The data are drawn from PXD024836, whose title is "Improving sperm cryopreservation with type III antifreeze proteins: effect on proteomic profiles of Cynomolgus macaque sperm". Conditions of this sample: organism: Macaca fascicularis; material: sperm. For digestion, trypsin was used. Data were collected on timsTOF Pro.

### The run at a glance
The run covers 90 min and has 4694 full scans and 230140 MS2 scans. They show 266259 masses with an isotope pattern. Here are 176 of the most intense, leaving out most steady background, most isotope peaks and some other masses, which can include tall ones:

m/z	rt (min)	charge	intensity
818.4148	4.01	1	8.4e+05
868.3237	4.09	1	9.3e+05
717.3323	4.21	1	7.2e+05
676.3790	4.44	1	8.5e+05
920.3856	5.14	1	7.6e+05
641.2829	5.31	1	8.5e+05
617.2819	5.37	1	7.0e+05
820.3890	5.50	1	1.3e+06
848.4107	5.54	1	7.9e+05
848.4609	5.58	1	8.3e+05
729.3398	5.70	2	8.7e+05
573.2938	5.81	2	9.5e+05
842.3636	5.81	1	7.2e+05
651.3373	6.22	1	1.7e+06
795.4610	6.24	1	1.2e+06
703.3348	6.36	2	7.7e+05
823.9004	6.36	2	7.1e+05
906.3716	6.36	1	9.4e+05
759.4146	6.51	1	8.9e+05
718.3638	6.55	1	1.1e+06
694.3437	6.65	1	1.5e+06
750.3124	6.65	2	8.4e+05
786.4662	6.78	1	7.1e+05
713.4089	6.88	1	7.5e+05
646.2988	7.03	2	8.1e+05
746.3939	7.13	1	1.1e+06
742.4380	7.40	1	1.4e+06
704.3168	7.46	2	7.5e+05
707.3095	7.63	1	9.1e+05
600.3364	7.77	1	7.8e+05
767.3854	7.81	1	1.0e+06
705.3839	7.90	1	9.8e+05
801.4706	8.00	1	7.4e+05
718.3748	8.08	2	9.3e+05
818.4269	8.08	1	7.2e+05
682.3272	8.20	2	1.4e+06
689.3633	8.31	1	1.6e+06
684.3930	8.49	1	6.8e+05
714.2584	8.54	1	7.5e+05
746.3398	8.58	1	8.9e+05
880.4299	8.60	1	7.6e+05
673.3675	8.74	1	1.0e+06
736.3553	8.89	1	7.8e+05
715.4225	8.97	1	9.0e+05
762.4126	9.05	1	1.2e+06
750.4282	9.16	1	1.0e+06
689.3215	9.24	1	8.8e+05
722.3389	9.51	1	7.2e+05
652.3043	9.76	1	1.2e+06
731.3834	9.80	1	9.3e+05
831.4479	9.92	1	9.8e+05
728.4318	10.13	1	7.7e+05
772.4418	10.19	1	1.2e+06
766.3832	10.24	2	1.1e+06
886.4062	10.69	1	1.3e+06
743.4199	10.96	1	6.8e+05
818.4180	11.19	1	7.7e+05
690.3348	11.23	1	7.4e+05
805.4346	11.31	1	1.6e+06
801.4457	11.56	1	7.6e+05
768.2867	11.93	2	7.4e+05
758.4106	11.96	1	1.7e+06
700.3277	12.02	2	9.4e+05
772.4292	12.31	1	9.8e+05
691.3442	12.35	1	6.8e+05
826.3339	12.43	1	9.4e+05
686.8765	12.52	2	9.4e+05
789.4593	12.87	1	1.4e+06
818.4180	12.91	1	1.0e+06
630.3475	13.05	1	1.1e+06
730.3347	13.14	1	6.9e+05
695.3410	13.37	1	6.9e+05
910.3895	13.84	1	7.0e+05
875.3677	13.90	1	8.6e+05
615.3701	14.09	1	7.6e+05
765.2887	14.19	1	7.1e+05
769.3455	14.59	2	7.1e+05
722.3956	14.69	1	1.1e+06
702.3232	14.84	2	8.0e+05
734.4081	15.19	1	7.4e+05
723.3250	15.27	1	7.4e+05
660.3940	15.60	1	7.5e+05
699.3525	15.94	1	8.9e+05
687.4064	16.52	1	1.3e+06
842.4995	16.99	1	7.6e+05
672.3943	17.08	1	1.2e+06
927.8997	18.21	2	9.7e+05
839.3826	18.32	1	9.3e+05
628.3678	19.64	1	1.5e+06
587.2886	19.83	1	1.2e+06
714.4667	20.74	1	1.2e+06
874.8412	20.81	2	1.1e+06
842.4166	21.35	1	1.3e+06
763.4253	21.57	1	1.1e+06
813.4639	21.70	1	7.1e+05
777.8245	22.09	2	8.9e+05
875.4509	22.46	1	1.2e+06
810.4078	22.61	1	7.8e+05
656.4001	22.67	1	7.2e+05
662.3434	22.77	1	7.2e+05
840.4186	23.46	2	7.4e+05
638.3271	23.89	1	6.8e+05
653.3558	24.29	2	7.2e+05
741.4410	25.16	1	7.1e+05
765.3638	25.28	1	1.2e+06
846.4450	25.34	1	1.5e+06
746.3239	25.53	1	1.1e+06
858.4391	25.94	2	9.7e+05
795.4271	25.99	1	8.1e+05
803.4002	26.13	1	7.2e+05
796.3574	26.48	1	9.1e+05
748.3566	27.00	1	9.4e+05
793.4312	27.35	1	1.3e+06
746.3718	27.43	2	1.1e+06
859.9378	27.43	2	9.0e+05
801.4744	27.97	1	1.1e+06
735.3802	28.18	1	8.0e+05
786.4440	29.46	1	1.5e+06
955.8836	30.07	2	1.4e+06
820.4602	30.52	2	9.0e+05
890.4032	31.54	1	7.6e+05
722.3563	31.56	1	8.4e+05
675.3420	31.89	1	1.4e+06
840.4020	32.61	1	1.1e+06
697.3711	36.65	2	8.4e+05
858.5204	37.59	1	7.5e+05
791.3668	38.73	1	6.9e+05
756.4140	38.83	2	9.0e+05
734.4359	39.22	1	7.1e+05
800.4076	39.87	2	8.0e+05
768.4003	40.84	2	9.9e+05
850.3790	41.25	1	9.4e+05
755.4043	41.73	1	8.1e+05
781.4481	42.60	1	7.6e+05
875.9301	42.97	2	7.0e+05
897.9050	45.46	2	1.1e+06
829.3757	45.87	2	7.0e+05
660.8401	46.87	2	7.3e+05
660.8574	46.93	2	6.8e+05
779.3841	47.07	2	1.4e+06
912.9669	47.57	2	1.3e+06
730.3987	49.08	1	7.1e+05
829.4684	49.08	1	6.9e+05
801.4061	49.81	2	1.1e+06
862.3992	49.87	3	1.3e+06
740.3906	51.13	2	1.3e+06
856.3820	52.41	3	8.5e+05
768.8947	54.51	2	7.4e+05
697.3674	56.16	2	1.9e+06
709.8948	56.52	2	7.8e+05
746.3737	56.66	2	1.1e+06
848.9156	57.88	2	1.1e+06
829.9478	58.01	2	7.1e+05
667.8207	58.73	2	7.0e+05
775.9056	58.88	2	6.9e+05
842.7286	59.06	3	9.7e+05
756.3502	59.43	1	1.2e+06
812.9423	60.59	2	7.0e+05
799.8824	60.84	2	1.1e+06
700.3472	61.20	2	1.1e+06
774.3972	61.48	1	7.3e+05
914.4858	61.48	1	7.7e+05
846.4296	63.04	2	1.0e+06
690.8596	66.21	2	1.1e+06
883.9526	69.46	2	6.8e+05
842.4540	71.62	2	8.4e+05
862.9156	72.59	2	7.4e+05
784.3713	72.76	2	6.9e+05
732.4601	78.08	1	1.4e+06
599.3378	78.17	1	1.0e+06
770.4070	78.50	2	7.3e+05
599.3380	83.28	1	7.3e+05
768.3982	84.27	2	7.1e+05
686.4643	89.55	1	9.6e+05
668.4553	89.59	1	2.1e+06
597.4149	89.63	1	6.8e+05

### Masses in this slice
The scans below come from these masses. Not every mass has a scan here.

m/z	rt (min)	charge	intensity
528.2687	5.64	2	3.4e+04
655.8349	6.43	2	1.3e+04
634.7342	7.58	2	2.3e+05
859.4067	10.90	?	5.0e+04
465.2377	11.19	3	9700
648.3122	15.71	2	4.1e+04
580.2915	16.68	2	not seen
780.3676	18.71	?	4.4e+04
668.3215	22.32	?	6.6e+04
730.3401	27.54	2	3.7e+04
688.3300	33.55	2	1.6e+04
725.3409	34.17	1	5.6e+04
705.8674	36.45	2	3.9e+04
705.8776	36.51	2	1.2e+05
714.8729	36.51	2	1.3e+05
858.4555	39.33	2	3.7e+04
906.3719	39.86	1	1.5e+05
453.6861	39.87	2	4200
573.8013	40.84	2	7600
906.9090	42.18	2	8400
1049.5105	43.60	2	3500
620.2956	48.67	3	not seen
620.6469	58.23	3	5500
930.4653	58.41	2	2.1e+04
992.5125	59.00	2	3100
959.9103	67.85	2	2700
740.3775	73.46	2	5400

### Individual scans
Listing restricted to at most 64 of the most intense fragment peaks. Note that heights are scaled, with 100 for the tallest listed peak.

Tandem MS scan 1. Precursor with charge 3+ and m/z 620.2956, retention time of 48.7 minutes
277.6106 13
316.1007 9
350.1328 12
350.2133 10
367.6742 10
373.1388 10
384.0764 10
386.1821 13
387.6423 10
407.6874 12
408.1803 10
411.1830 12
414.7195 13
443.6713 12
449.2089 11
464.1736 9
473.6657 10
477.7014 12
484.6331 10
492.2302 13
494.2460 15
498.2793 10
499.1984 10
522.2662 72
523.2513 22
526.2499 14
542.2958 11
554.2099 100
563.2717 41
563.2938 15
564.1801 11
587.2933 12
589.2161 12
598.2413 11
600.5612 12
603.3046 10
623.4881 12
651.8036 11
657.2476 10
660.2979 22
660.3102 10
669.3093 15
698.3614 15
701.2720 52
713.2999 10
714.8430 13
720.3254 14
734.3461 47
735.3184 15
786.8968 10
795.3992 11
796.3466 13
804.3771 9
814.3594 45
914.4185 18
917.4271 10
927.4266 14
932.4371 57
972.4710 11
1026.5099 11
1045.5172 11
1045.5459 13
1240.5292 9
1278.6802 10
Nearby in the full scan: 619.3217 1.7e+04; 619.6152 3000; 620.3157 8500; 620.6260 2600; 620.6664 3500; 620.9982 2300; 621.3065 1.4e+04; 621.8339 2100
Potential peptides:
1. DGLVHPDPTILFHTC(+57.02)H [strong]
Matched peaks:
277.6106,y4++
316.1007,y2+
350.2133,int. LVH
367.6742,b7++
386.1821,int. FHT
407.6874,y6++
411.1830,int. PDPT
449.2089,int. VHPD
522.2662,b5+
554.2099,y4+
563.2717,y9++
660.3102,y11-H2O++
669.3093,y11++
701.2720,y5+
734.3461,b7+
796.3466,y6-H2O+
814.3594,y6+
914.4185,b9-H2O+
927.4266,y7+
932.4371,b9+
1045.5172,b10+

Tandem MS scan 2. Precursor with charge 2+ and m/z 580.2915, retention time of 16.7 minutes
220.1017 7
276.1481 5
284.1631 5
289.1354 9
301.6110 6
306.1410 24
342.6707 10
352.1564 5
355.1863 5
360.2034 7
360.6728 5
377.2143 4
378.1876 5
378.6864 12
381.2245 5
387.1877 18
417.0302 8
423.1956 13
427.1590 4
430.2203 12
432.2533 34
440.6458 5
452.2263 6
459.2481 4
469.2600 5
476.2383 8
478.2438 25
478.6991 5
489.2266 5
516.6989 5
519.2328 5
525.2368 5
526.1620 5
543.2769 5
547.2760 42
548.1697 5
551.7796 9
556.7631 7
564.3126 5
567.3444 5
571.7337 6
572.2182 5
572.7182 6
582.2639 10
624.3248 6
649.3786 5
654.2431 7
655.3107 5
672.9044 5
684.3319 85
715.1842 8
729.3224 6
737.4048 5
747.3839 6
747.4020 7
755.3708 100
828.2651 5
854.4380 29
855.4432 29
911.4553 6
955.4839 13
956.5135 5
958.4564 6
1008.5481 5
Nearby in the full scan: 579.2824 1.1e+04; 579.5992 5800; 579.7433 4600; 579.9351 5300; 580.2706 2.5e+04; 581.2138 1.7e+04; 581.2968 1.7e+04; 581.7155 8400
Potential peptides:
1. GFTVAHDVSAR [very strong]
Matched peaks:
306.1410,b3+
342.6707,y6++
352.1564,int. HDV
378.1876,y7++
423.1956,int. VAHD
432.2533,y4+
478.2438,y9++
547.2760,y5+
551.7796,y10++
684.3319,y6+
755.3708,y7+
854.4380,y8+
855.4432,y8+ isotope
955.4839,y9+

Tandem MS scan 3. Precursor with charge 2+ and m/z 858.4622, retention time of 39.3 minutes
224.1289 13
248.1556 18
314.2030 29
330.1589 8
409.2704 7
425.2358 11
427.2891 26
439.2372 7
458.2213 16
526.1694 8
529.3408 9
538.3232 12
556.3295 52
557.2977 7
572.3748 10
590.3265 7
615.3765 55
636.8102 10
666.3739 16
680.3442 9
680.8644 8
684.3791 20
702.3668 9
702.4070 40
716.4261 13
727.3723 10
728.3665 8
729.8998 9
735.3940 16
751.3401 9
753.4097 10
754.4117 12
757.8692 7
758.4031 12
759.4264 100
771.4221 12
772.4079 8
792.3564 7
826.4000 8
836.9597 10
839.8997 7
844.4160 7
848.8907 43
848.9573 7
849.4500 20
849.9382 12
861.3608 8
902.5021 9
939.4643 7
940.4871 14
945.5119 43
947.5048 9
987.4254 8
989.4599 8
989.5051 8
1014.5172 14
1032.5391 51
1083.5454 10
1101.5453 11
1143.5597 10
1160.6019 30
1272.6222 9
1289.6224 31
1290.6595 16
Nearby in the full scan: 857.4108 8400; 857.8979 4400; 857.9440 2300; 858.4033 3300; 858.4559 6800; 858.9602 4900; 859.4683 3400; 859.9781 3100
Potential peptides:
1. TVIIEQSWGSPK(+43.01)VTK [strong]
Matched peaks:
248.1556,y2+
314.2030,b3+
409.2704,b4-H2O+
427.2891,b4+
458.2213,int. IEQS
538.3232,b5-H2O+
556.3295,b5+
615.3765,y5+
636.8102,y11-NH3++
666.3739,b6-H2O+
684.3791,b6+
702.4070,y6+
753.4097,b7-H2O+
758.4031,y13++
759.4264,y7+
771.4221,b7+
849.4500,precursor-H2O++
849.9382,precursor-NH3++
945.5119,y8+
1014.5172,b9+
1032.5391,y9+
1083.5454,b10-H2O+
1101.5453,b10+
1143.5597,y10-NH3+
1160.6019,y10+
1272.6222,y11-NH3+
1289.6224,y11+

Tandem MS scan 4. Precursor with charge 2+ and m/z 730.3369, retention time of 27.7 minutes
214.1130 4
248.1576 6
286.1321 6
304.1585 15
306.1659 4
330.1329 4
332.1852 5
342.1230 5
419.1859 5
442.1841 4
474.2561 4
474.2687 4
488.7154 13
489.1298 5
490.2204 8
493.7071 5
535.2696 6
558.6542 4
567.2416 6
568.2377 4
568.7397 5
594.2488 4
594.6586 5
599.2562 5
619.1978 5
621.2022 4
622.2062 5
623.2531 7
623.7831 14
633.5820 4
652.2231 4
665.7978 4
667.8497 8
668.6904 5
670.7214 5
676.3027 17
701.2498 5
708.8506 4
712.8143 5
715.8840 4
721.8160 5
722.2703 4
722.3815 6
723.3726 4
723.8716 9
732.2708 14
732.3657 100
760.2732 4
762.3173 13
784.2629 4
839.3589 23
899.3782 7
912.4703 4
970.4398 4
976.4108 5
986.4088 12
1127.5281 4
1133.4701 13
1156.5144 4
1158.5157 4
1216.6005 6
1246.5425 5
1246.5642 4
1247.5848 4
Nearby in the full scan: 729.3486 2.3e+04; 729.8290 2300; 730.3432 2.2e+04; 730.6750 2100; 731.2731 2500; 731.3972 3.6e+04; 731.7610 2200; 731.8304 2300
Potential peptides:
1. NVLFSHLDDN(+0.98)ER [very strong]
Matched peaks:
214.1130,b2+
304.1585,y2+
419.1859,y3+
474.2687,b4+
493.7071,y8++
567.2416,y9++
623.7831,y10++
721.8160,precursor-NH3++
762.3173,y6+
899.3782,y7+
986.4088,y8+
1133.4701,y9+
1156.5144,b10+
1246.5642,y10+

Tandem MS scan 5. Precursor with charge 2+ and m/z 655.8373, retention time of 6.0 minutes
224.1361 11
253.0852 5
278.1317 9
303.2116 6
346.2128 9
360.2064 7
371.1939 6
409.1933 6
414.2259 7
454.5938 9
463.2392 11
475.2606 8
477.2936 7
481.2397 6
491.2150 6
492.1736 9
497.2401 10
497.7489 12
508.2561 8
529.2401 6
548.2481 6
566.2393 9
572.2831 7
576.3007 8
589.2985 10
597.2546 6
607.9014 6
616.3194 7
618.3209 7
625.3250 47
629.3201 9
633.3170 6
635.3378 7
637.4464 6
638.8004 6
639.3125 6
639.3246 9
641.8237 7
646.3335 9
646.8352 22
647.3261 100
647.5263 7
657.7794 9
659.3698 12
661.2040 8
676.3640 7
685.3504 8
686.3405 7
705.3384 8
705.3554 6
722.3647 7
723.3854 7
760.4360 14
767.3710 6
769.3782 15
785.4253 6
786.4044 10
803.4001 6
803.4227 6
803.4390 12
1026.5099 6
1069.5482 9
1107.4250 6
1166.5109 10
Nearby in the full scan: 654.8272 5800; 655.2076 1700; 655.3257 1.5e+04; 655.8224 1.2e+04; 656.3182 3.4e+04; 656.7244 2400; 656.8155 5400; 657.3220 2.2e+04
Potential peptides:
1. QIEHTLNEK(+43.01)R [moderate]
Matched peaks:
224.1361,b2-H2O+
371.1939,b3+
475.2606,y3+
481.2397,int. IEHT
508.2561,b4+
572.2831,y4-NH3+
589.2985,y4+
646.8352,precursor-H2O++
647.3261,precursor-NH3++
685.3504,y5-NH3+
705.3554,b6-NH3+
785.4253,y6-H2O+
786.4044,y6-NH3+
803.4390,y6+
1069.5482,y8+

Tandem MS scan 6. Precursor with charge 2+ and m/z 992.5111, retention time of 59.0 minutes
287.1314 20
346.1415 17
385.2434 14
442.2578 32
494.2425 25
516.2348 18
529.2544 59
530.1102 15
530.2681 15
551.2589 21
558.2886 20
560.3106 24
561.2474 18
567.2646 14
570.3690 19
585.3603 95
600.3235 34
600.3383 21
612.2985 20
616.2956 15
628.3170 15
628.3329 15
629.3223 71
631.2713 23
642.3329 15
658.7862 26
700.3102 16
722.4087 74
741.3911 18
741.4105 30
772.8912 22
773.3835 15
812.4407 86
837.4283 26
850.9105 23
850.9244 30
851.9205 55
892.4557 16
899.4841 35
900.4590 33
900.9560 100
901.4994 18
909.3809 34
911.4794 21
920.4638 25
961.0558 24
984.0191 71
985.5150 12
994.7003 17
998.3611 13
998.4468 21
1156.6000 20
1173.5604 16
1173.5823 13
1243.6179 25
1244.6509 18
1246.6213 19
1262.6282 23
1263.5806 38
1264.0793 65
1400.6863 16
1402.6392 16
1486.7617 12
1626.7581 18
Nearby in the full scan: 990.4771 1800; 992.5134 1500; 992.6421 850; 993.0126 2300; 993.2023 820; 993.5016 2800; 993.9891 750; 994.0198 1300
Potential peptides:
1. ALVTGGEIASTFDHPELVK [very strong]
Matched peaks:
385.2434,b4+
442.2578,b5+
585.3603,y5+
628.3329,b7+
722.4087,y6+
741.4105,b8+
812.4407,b9+
850.9244,y16++
899.4841,b10+
900.4590,y17++
984.0191,precursor-NH3++
1243.6179,y11+
1262.6282,b13+

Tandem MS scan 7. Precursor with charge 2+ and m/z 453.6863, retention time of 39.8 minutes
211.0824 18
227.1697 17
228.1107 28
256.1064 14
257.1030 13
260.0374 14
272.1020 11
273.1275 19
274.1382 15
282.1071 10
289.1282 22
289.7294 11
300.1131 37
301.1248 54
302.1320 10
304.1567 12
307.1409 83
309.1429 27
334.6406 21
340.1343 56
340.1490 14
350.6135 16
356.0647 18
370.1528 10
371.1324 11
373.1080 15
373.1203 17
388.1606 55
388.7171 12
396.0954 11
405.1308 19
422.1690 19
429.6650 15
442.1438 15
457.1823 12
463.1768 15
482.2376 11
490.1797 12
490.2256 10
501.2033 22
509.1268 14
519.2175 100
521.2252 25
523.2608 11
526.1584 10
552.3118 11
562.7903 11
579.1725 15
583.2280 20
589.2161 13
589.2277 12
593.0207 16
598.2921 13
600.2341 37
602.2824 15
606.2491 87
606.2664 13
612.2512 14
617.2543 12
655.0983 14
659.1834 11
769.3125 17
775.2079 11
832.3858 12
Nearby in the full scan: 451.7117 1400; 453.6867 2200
Potential peptides:
1. HYSPDC(+57.02)K [very strong]
Matched peaks:
273.1275,a2+
289.1282,y2-H2O+
301.1248,b2+
307.1409,y2+
370.1528,b3-H2O+
388.1606,b3+
422.1690,y3+
463.1768,int. YSPD
501.2033,y4-H2O+
519.2175,y4+
589.2277,y5-NH3+
600.2341,b5+
606.2491,y5+
769.3125,y6+

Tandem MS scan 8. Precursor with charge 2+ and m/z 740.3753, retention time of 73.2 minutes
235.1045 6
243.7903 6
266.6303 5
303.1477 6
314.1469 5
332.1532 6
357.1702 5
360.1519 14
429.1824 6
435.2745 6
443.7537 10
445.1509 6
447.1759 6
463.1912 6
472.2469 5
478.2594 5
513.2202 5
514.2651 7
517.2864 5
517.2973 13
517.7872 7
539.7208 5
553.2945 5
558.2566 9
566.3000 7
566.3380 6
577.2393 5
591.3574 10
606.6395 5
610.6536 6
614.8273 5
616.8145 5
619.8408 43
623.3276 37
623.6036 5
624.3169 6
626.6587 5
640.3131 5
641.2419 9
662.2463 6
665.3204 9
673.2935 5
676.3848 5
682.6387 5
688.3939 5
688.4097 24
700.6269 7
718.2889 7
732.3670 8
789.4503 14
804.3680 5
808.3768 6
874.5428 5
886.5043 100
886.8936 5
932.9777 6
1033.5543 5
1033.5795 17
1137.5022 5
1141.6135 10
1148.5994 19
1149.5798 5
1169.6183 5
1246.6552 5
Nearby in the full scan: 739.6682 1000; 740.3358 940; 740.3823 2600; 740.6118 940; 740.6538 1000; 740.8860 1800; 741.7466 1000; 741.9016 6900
Potential peptides:
1. SFPDFPTPGVLFR [very strong]
Matched peaks:
235.1045,b2+
314.1469,b3-H2O+
332.1532,b3+
360.1519,int. FPD
429.1824,b4-H2O+
435.2745,y3+
443.7537,y8++
447.1759,b4+
517.2973,y9++
566.3000,y10-NH3++
591.3574,y5+
614.8273,y11-NH3++
623.3276,y11++
673.2935,b6-H2O+
688.4097,y6+
789.4503,y7+
886.5043,y8+
1033.5795,y9+
1148.5994,y10+

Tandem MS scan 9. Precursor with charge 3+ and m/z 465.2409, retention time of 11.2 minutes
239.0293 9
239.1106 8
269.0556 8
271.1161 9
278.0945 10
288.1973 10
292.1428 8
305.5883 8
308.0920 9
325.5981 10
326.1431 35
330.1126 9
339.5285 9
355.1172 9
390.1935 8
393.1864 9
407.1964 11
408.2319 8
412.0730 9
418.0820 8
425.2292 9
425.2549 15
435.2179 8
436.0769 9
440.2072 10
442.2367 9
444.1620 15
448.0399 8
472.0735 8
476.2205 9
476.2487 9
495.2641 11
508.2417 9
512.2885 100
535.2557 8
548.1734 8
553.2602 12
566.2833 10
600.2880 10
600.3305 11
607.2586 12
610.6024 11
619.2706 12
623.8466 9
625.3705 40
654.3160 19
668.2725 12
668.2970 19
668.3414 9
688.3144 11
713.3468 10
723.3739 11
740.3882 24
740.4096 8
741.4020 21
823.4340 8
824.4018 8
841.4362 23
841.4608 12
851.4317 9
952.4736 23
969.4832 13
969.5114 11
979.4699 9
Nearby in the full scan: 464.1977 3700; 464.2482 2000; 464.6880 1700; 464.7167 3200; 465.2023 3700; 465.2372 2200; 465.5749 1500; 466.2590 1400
Potential peptides:
1. THSVQTDLSHLR [very strong]
Matched peaks:
239.1106,b2+
288.1973,y2+
326.1431,b3+
407.1964,b4-H2O+
408.2319,y3-NH3+
425.2549,y3+
476.2205,b9-H2O++
476.2487,y8-H2O++
495.2641,y4-NH3+
512.2885,y4+
535.2557,b5-H2O+
553.2602,b5+
625.3705,y5+
654.3160,b6+
723.3739,y6-NH3+
740.4096,y6+
823.4340,y7-H2O+
824.4018,y7-NH3+
841.4608,y7+
952.4736,y8-NH3+
969.5114,y8+

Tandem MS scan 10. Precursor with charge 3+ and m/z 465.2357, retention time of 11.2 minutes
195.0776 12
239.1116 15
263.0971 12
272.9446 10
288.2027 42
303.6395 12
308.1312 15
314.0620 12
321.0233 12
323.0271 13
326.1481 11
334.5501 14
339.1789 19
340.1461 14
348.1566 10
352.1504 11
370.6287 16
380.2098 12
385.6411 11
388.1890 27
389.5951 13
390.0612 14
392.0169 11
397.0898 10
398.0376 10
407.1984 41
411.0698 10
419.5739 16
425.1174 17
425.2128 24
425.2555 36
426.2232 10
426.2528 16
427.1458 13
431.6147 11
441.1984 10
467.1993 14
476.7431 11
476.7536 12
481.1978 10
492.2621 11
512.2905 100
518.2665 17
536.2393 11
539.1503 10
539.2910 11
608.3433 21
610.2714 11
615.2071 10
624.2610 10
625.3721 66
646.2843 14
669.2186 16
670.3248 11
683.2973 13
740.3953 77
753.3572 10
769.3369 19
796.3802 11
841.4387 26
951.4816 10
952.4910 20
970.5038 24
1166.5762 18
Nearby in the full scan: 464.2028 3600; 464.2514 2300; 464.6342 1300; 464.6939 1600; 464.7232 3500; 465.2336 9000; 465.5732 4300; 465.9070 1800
Same precursor as scan 9 and at about the same time. Shared peaks include that scan's b2+, b3+, y2+, y3+, y4+, y5+ and y6+.
Potential peptides:
1. THSVQTDLSHLR [strong]
Matched peaks:
239.1116,b2+
288.2027,y2+
308.1312,b3-H2O+
326.1481,b3+
407.1984,b4-H2O+
425.2128,b4+
425.2555,y3+
476.7431,y8-NH3++
512.2905,y4+
536.2393,b5-NH3+
608.3433,y5-NH3+
625.3721,y5+
740.3953,y6+
769.3369,b7+
841.4387,y7+
951.4816,y8-H2O+
952.4910,y8-NH3+

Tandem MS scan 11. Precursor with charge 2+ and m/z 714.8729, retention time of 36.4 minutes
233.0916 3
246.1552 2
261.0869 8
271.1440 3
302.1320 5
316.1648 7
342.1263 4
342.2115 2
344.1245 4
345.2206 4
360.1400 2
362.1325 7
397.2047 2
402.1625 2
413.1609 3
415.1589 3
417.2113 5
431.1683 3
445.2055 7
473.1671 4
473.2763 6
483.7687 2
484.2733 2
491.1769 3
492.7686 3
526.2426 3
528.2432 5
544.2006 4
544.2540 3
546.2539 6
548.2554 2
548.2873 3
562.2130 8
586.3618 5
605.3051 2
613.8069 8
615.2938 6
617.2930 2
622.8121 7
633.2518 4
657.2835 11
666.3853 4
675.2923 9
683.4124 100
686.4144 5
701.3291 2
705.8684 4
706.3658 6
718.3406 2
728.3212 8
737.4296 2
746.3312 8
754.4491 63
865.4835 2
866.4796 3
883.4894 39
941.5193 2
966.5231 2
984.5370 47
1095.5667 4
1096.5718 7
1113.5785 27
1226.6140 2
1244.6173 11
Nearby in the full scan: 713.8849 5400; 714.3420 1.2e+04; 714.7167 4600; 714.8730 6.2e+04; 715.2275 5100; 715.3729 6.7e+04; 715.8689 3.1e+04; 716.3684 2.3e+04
Potential peptides:
1. ALMETEAPLQVAR [very strong]
Matched peaks:
233.0916,int. ME-CO
246.1552,y2+
261.0869,int. ME
302.1320,int. TEA
316.1648,b3+
342.2115,y6++
344.1245,int. MET-H2O
345.2206,y3+
362.1325,int. MET
417.2113,a4+
445.2055,b4+
473.2763,y4+
483.7687,y9-H2O++
484.2733,y9-H2O++ isotope
491.1769,int. METE
492.7686,y9++
528.2432,b5-H2O+
546.2539,b5+
548.2873,y10-H2O++
586.3618,y5+
613.8069,y11-H2O++
622.8121,y11++
657.2835,b6-H2O+
666.3853,y6-NH3+
675.2923,b6+
683.4124,y6+
705.8684,precursor-H2O++
718.3406,a7+
728.3212,b7-H2O+
737.4296,y7-NH3+
746.3312,b7+
754.4491,y7+
865.4835,y8-H2O+
883.4894,y8+
966.5231,y9-H2O+
984.5370,y9+
1095.5667,y10-H2O+
1113.5785,y10+
1226.6140,y11-H2O+
1244.6173,y11+

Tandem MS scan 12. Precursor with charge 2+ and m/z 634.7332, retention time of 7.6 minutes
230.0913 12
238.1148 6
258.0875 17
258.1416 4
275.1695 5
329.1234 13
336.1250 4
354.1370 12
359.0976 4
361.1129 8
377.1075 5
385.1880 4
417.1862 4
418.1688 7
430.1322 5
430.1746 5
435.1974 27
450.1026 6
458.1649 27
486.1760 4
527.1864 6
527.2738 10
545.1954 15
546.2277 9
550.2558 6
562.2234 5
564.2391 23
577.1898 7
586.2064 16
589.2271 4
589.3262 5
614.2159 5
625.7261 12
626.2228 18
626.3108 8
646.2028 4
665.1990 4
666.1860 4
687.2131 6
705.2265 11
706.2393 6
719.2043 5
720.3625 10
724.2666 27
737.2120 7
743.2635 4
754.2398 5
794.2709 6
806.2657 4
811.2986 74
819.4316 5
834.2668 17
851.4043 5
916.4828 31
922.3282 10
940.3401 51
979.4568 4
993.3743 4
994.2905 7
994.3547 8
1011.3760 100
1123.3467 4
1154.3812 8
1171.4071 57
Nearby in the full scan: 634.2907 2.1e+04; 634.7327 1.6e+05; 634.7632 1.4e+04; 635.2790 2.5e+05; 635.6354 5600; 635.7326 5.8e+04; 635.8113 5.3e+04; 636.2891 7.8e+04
Potential peptides:
1. PC(+57.02)AESC(+57.02)EC(+57.02)QK [very strong]
Matched peaks:
230.0913,a2+
258.0875,b2+
258.1416,y2-NH3+
275.1695,y2+
329.1234,b3+
359.0976,int. ESC(+57.02)-H2O
361.1129,int. C(+57.02)AE
377.1075,int. ESC(+57.02)
417.1862,y3-H2O+
418.1688,y3-NH3+
435.1974,y3+
458.1649,b4+
527.1864,b5-H2O+
545.1954,b5+
546.2277,y4-H2O+
564.2391,y4+
586.2064,y9++
625.7261,precursor-H2O++
626.2228,precursor-NH3++
687.2131,b6-H2O+
705.2265,b6+
724.2666,y5+
794.2709,y6-NH3+
811.2986,y6+
834.2668,b7+
922.3282,y7-H2O+
940.3401,y7+
993.3743,y8-H2O+
994.2905,b8+
994.3547,y8-NH3+
1011.3760,y8+
1154.3812,y9-NH3+
1171.4071,y9+

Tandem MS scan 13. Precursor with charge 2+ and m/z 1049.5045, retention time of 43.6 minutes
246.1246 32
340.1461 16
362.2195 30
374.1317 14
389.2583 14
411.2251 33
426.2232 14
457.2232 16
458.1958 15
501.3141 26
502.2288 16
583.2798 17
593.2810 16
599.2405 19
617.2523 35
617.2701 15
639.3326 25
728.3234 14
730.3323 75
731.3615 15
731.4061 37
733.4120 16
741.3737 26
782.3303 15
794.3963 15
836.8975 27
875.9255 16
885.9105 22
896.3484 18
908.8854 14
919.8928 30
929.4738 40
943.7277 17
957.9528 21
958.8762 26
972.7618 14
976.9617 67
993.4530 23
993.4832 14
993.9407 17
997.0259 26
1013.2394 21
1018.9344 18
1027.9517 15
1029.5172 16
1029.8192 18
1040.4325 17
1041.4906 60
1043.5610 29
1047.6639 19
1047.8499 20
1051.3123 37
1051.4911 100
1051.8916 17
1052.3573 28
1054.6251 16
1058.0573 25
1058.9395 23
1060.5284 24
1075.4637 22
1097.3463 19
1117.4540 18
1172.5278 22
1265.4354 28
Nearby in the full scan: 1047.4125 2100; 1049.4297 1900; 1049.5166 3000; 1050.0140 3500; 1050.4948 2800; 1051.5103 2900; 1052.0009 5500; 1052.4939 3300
Potential peptides:
1. VEEVC(+57.02)LPDNINEGQVQVR [strong]
Matched peaks:
340.1461,b3-H2O+
457.2232,b4+
501.3141,y4+
599.2405,b5-H2O+
617.2523,b5+
730.3323,b6+
741.3737,y13++
929.4738,y8+

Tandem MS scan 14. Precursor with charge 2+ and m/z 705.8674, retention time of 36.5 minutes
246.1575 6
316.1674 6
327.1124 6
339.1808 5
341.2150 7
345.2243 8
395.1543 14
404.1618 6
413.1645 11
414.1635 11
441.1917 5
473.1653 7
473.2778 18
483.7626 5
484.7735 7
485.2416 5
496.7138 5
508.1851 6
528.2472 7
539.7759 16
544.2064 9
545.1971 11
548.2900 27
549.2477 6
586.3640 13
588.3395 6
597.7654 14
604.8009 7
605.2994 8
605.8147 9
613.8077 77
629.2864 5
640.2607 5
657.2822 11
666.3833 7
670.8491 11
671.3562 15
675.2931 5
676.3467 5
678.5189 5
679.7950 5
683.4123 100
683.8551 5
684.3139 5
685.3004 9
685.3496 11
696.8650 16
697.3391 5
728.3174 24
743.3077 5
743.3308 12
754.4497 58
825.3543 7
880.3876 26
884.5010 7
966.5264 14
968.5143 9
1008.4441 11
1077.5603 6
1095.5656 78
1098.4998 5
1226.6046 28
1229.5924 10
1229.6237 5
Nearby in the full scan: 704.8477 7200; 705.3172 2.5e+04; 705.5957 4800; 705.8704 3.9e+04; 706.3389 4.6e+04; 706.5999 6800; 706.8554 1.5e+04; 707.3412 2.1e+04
Against scan 11, the neutral mass is about 18.01 Da lighter. Recurring here: scan 11's b3+, y2+, y3+, y4+, y5+, y6+ and y7+. Shifted by that mass, divided by the ion's charge: that scan's b5+ to 528.2472, b6+ to 657.2822, b7+ to 728.3174, y9+ to 966.5264, y9++ to 483.7626.
Potential peptides:
1. ALMET(-18.01)EAPLQVAR [weak]
2. ALMETE(-18.01)APLQVAR [very weak]
Localization is not certain.
Matched peaks for the first candidate:
246.1575,y2+
316.1674,b3+
341.2150,int. LQV
345.2243,y3+
413.1645,int. ET(-18.01)EA
473.1653,int. MET(-18.01)E
473.2778,y4+
483.7626,y9++
528.2472,b5+
539.7759,y10-NH3++
548.2900,y10++
586.3640,y5+
604.8009,y11-H2O++
605.2994,y11-NH3++
613.8077,y11++
629.2864,a6+
657.2822,b6+
666.3833,y6-NH3+
683.4123,y6+
696.8650,precursor-H2O++
728.3174,b7+
754.4497,y7+
966.5264,y9+
1077.5603,y10-H2O+
1095.5656,y10+
1226.6046,y11+

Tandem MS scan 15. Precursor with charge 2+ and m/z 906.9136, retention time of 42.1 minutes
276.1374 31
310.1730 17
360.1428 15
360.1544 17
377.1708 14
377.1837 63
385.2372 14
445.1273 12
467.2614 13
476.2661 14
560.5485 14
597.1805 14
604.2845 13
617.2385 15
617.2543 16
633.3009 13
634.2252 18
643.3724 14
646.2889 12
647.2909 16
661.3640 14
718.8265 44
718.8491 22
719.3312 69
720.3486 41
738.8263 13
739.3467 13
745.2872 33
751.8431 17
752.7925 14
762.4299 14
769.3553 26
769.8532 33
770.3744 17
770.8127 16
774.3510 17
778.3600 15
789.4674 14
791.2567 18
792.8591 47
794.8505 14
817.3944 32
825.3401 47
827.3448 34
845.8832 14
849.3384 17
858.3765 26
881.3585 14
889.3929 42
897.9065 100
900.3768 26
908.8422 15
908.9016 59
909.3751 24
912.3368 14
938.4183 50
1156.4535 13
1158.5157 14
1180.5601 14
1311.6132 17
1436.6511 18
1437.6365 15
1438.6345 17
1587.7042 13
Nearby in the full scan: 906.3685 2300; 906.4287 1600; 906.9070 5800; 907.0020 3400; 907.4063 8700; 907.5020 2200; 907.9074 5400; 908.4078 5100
Potential peptides:
1. QFTPC(+57.02)QLLADHANSPN [very weak]
Matched peaks:
276.1374,b2+
360.1544,b3-NH3+
377.1837,b3+
617.2385,b5-NH3+
718.8265,y13++
719.3312,y13++ isotope
745.2872,b6-NH3+
769.3553,y14++
769.8532,y14++ isotope
825.3401,y8+
858.3765,b7-NH3+
897.9065,precursor-H2O++
938.4183,y9+
1311.6132,b11+
1436.6511,y13+

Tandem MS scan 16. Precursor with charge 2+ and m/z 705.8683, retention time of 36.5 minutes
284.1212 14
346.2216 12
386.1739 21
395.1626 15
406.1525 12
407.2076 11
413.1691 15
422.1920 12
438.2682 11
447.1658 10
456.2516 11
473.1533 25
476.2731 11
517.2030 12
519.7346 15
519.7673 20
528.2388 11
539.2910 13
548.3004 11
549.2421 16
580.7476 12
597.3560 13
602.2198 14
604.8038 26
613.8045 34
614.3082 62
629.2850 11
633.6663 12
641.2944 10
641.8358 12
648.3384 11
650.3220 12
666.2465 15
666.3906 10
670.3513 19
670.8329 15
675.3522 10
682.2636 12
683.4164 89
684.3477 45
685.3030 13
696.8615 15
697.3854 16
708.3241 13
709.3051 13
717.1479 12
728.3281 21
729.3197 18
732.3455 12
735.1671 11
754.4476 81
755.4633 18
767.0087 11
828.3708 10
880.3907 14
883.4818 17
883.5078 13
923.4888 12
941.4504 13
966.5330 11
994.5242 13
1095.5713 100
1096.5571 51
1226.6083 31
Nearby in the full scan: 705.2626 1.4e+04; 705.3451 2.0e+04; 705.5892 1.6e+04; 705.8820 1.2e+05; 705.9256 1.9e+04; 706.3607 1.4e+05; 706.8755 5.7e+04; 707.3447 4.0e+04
Compared with scan 11, this peptide measures about 18.01 Da lighter. Recurring here: that scan's y6+, y7+ and y8+. Shifted by that mass: that scan's b5+ to 528.2388, b7+ to 728.3281, y9+ to 966.5330, y10+ to 1095.5713, y11+ to 1226.6083.
Potential peptides:
1. ALMET(-18.01)EAPLQVAR [moderate]
2. ALME(-18.01)TEAPLQVAR [very weak]
Localization is not certain.
Matched peaks for the first candidate:
284.1212,int. T(-18.01)EA
438.2682,int. PLQV
456.2516,y4-NH3+
528.2388,b5+
539.2910,y10-H2O++
548.3004,y10++
604.8038,y11-H2O++
613.8045,y11++
666.3906,y6-NH3+
670.3513,y12++
683.4164,y6+
696.8615,precursor-H2O++
728.3281,b7+
754.4476,y7+
883.5078,y8+
966.5330,y9+
1095.5713,y10+
1226.6083,y11+

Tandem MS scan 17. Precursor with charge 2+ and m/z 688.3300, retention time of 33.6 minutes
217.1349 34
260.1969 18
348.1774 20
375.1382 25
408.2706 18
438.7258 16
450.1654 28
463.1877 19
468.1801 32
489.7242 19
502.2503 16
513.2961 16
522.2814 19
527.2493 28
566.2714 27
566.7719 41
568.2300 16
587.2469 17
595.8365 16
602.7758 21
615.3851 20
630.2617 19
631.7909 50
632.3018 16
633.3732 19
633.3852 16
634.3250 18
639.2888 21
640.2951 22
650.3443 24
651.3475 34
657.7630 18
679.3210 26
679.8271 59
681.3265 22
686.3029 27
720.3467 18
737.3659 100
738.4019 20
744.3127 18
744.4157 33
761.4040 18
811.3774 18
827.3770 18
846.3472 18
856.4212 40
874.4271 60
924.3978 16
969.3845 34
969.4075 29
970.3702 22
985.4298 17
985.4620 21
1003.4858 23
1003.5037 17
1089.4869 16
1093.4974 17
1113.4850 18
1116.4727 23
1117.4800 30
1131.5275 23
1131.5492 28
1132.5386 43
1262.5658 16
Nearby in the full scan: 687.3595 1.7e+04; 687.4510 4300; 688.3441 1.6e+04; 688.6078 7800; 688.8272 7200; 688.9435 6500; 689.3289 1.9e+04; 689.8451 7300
Potential peptides:
1. LMEQHSQDFIK [very strong]
Matched peaks:
217.1349,a2+
260.1969,y2+
468.1801,int. HSQD
522.2814,y4+
566.2714,y9++
631.7909,y10++
639.2888,b5+
650.3443,y5+
679.3210,precursor-H2O++
679.8271,precursor-NH3++
720.3467,y6-NH3+
737.3659,y6+
856.4212,y7-H2O+
874.4271,y7+
969.4075,b8+
985.4620,y8-NH3+
1116.4727,b9+
1117.4800,b9+ isotope
1131.5492,y9+
1262.5658,y10+

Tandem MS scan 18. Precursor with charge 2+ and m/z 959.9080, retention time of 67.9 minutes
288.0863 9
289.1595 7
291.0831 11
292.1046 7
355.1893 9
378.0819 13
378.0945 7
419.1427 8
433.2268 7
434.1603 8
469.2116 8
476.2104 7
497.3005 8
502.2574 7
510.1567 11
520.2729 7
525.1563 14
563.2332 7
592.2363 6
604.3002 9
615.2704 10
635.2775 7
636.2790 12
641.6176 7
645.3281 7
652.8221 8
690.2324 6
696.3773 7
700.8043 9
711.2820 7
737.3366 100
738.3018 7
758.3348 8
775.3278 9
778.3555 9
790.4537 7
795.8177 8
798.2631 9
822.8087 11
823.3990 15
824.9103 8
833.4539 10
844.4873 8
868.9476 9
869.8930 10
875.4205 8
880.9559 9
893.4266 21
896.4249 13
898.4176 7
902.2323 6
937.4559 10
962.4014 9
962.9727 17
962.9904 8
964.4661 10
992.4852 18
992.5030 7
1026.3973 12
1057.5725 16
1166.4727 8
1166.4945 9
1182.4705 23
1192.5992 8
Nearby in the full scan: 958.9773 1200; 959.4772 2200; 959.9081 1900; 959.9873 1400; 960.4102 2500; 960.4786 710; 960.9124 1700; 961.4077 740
Potential peptides:
1. GC(+57.02)C(+57.02)FDSSIVGVPWC(+57.02)FK [strong]
Matched peaks:
378.0945,b3+
525.1563,b4+
737.3366,y5+
893.4266,y7+
992.5030,y8+
1026.3973,b9+
1182.4705,b11+
1192.5992,y10+

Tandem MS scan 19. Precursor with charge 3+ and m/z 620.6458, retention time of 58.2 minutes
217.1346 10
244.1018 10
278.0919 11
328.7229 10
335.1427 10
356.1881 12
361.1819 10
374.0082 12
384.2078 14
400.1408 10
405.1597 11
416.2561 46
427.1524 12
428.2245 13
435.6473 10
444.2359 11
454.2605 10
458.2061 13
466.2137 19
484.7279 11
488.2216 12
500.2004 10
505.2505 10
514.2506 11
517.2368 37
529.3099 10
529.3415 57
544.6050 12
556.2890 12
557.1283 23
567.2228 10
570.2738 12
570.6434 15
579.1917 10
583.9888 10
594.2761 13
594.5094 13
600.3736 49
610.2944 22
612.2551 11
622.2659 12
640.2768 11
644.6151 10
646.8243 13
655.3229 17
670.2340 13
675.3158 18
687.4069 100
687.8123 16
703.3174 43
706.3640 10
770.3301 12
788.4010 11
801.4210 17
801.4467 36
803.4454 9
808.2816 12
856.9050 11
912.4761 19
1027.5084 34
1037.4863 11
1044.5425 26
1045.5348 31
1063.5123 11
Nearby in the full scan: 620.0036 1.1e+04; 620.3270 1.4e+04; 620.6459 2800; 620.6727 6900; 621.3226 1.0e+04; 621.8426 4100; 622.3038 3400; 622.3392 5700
Potential peptides:
1. MGSLQWIDQNSALLQR [very strong]
Matched peaks:
416.2561,y3+
428.2245,int. LQW
514.2506,y9-NH3++
517.2368,b5+
529.3415,y4+
600.3736,y5+
675.3158,a6+
687.4069,y6+
703.3174,b6+
801.4467,y7+
912.4761,y8-NH3+
1027.5084,y9-NH3+
1044.5425,y9+

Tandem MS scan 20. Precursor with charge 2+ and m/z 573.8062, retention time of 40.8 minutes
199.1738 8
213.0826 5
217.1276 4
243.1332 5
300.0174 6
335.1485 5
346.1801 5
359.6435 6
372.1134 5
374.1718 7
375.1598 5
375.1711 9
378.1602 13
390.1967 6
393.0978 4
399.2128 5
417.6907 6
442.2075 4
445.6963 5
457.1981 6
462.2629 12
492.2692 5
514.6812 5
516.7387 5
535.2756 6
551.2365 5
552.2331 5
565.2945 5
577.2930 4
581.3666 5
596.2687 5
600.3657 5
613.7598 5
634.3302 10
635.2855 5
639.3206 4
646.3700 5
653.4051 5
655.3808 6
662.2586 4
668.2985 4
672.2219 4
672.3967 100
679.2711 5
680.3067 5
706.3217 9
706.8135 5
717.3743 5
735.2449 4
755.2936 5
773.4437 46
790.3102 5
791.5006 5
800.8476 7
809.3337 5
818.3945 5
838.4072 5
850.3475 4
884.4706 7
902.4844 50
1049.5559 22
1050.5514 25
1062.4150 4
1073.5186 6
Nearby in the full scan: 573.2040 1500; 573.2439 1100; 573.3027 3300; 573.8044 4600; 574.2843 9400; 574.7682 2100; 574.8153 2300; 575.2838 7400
Potential peptides:
1. PFETPLSSLR [very strong]
Matched peaks:
374.1718,b3+
378.1602,int. FET
462.2629,y4+
565.2945,precursor-NH3++
672.3967,y6+
773.4437,y7+
884.4706,y8-H2O+
902.4844,y8+
1049.5559,y9+
1050.5514,y9+ isotope

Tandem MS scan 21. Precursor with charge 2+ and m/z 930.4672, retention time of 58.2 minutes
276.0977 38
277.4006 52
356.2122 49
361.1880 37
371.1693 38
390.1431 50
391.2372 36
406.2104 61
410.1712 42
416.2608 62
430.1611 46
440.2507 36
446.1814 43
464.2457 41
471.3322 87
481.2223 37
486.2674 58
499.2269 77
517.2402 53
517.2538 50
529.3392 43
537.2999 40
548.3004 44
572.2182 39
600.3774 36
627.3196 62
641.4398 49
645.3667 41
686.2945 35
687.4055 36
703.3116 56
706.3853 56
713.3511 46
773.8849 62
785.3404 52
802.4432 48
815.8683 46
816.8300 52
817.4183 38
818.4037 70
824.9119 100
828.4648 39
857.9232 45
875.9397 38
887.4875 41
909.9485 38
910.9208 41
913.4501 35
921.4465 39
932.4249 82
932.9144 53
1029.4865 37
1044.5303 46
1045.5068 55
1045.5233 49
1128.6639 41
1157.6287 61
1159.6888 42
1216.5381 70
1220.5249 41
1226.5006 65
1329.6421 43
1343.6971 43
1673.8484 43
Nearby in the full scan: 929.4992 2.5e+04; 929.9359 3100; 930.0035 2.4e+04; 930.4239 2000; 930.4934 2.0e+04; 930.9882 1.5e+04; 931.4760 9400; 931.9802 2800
Same neutral mass as scan 19, in a different charge state and at about the same time. Recurring here: scan 19's b5+, b6+, y3+, y4+, y5+, y6+ and y9+.
Potential peptides:
1. MGSLQWIDQNSALLQR [very strong]
Matched peaks:
276.0977,b3+
371.1693,b4-H2O+
416.2608,y3+
499.2269,b5-H2O+
517.2402,b5+
529.3392,y4+
600.3774,y5+
686.2945,b6-NH3+
687.4055,y6+
703.3116,b6+
921.4465,precursor-H2O++
1044.5303,y9+
1157.6287,y10+
1343.6971,y11+

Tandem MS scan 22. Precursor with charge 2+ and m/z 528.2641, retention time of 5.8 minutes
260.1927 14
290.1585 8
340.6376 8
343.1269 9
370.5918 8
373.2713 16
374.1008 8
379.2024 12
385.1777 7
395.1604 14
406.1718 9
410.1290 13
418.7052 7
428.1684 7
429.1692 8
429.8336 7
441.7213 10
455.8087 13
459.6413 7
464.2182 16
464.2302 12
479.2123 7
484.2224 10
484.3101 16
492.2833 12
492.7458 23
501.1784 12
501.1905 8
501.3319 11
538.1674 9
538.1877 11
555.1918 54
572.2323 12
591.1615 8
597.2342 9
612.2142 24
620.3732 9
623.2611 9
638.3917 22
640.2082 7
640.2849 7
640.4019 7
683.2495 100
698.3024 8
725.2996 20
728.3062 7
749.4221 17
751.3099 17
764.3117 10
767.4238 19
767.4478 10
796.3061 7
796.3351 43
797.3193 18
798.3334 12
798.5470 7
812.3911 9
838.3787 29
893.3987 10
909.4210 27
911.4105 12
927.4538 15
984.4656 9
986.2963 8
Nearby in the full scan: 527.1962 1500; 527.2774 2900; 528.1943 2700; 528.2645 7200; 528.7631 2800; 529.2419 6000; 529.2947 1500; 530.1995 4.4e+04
Potential peptides:
1. AGC(+57.02)EHQLLK [very strong]
Matched peaks:
260.1927,y2+
373.2713,y3+
379.2024,int. HQL
395.1604,int. EHQ
464.2302,y7++
484.2224,y8-NH3++
484.3101,y4-NH3+
492.7458,y8++
501.3319,y4+
555.1918,b5+
638.3917,y5+
683.2495,b6+
749.4221,y6-H2O+
767.4478,y6+
796.3351,b7+
909.4210,b8+
927.4538,y7+
984.4656,y8+

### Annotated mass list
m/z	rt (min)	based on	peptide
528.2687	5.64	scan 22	AGC(+57.02)EHQLLK
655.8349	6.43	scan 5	QIEHTLNEK(+43.01)R (uncertain)
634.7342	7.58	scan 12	PC(+57.02)AESC(+57.02)EC(+57.02)QK
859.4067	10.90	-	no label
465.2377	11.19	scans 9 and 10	THSVQTDLSHLR
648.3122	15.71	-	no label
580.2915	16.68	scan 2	GFTVAHDVSAR
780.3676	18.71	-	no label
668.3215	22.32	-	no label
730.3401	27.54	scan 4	NVLFSHLDDN(+0.98)ER
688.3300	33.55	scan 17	LMEQHSQDFIK
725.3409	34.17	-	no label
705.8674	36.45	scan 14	ALMET(-18.01)EAPLQVAR (site uncertain)
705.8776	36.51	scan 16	ALMET(-18.01)EAPLQVAR (site uncertain)
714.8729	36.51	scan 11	ALMETEAPLQVAR
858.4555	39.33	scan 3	TVIIEQSWGSPK(+43.01)VTK
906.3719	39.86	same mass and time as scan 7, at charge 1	HYSPDC(+57.02)K
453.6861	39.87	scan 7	HYSPDC(+57.02)K
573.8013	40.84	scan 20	PFETPLSSLR
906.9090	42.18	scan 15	QFTPC(+57.02)QLLADHANSPN (only a guess)
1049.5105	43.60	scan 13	VEEVC(+57.02)LPDNINEGQVQVR
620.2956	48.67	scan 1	DGLVHPDPTILFHTC(+57.02)H
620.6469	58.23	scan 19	MGSLQWIDQNSALLQR
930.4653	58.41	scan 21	MGSLQWIDQNSALLQR
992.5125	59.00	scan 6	ALVTGGEIASTFDHPELVK
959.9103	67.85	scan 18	GC(+57.02)C(+57.02)FDSSIVGVPWC(+57.02)FK
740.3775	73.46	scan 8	SFPDFPTPGVLFR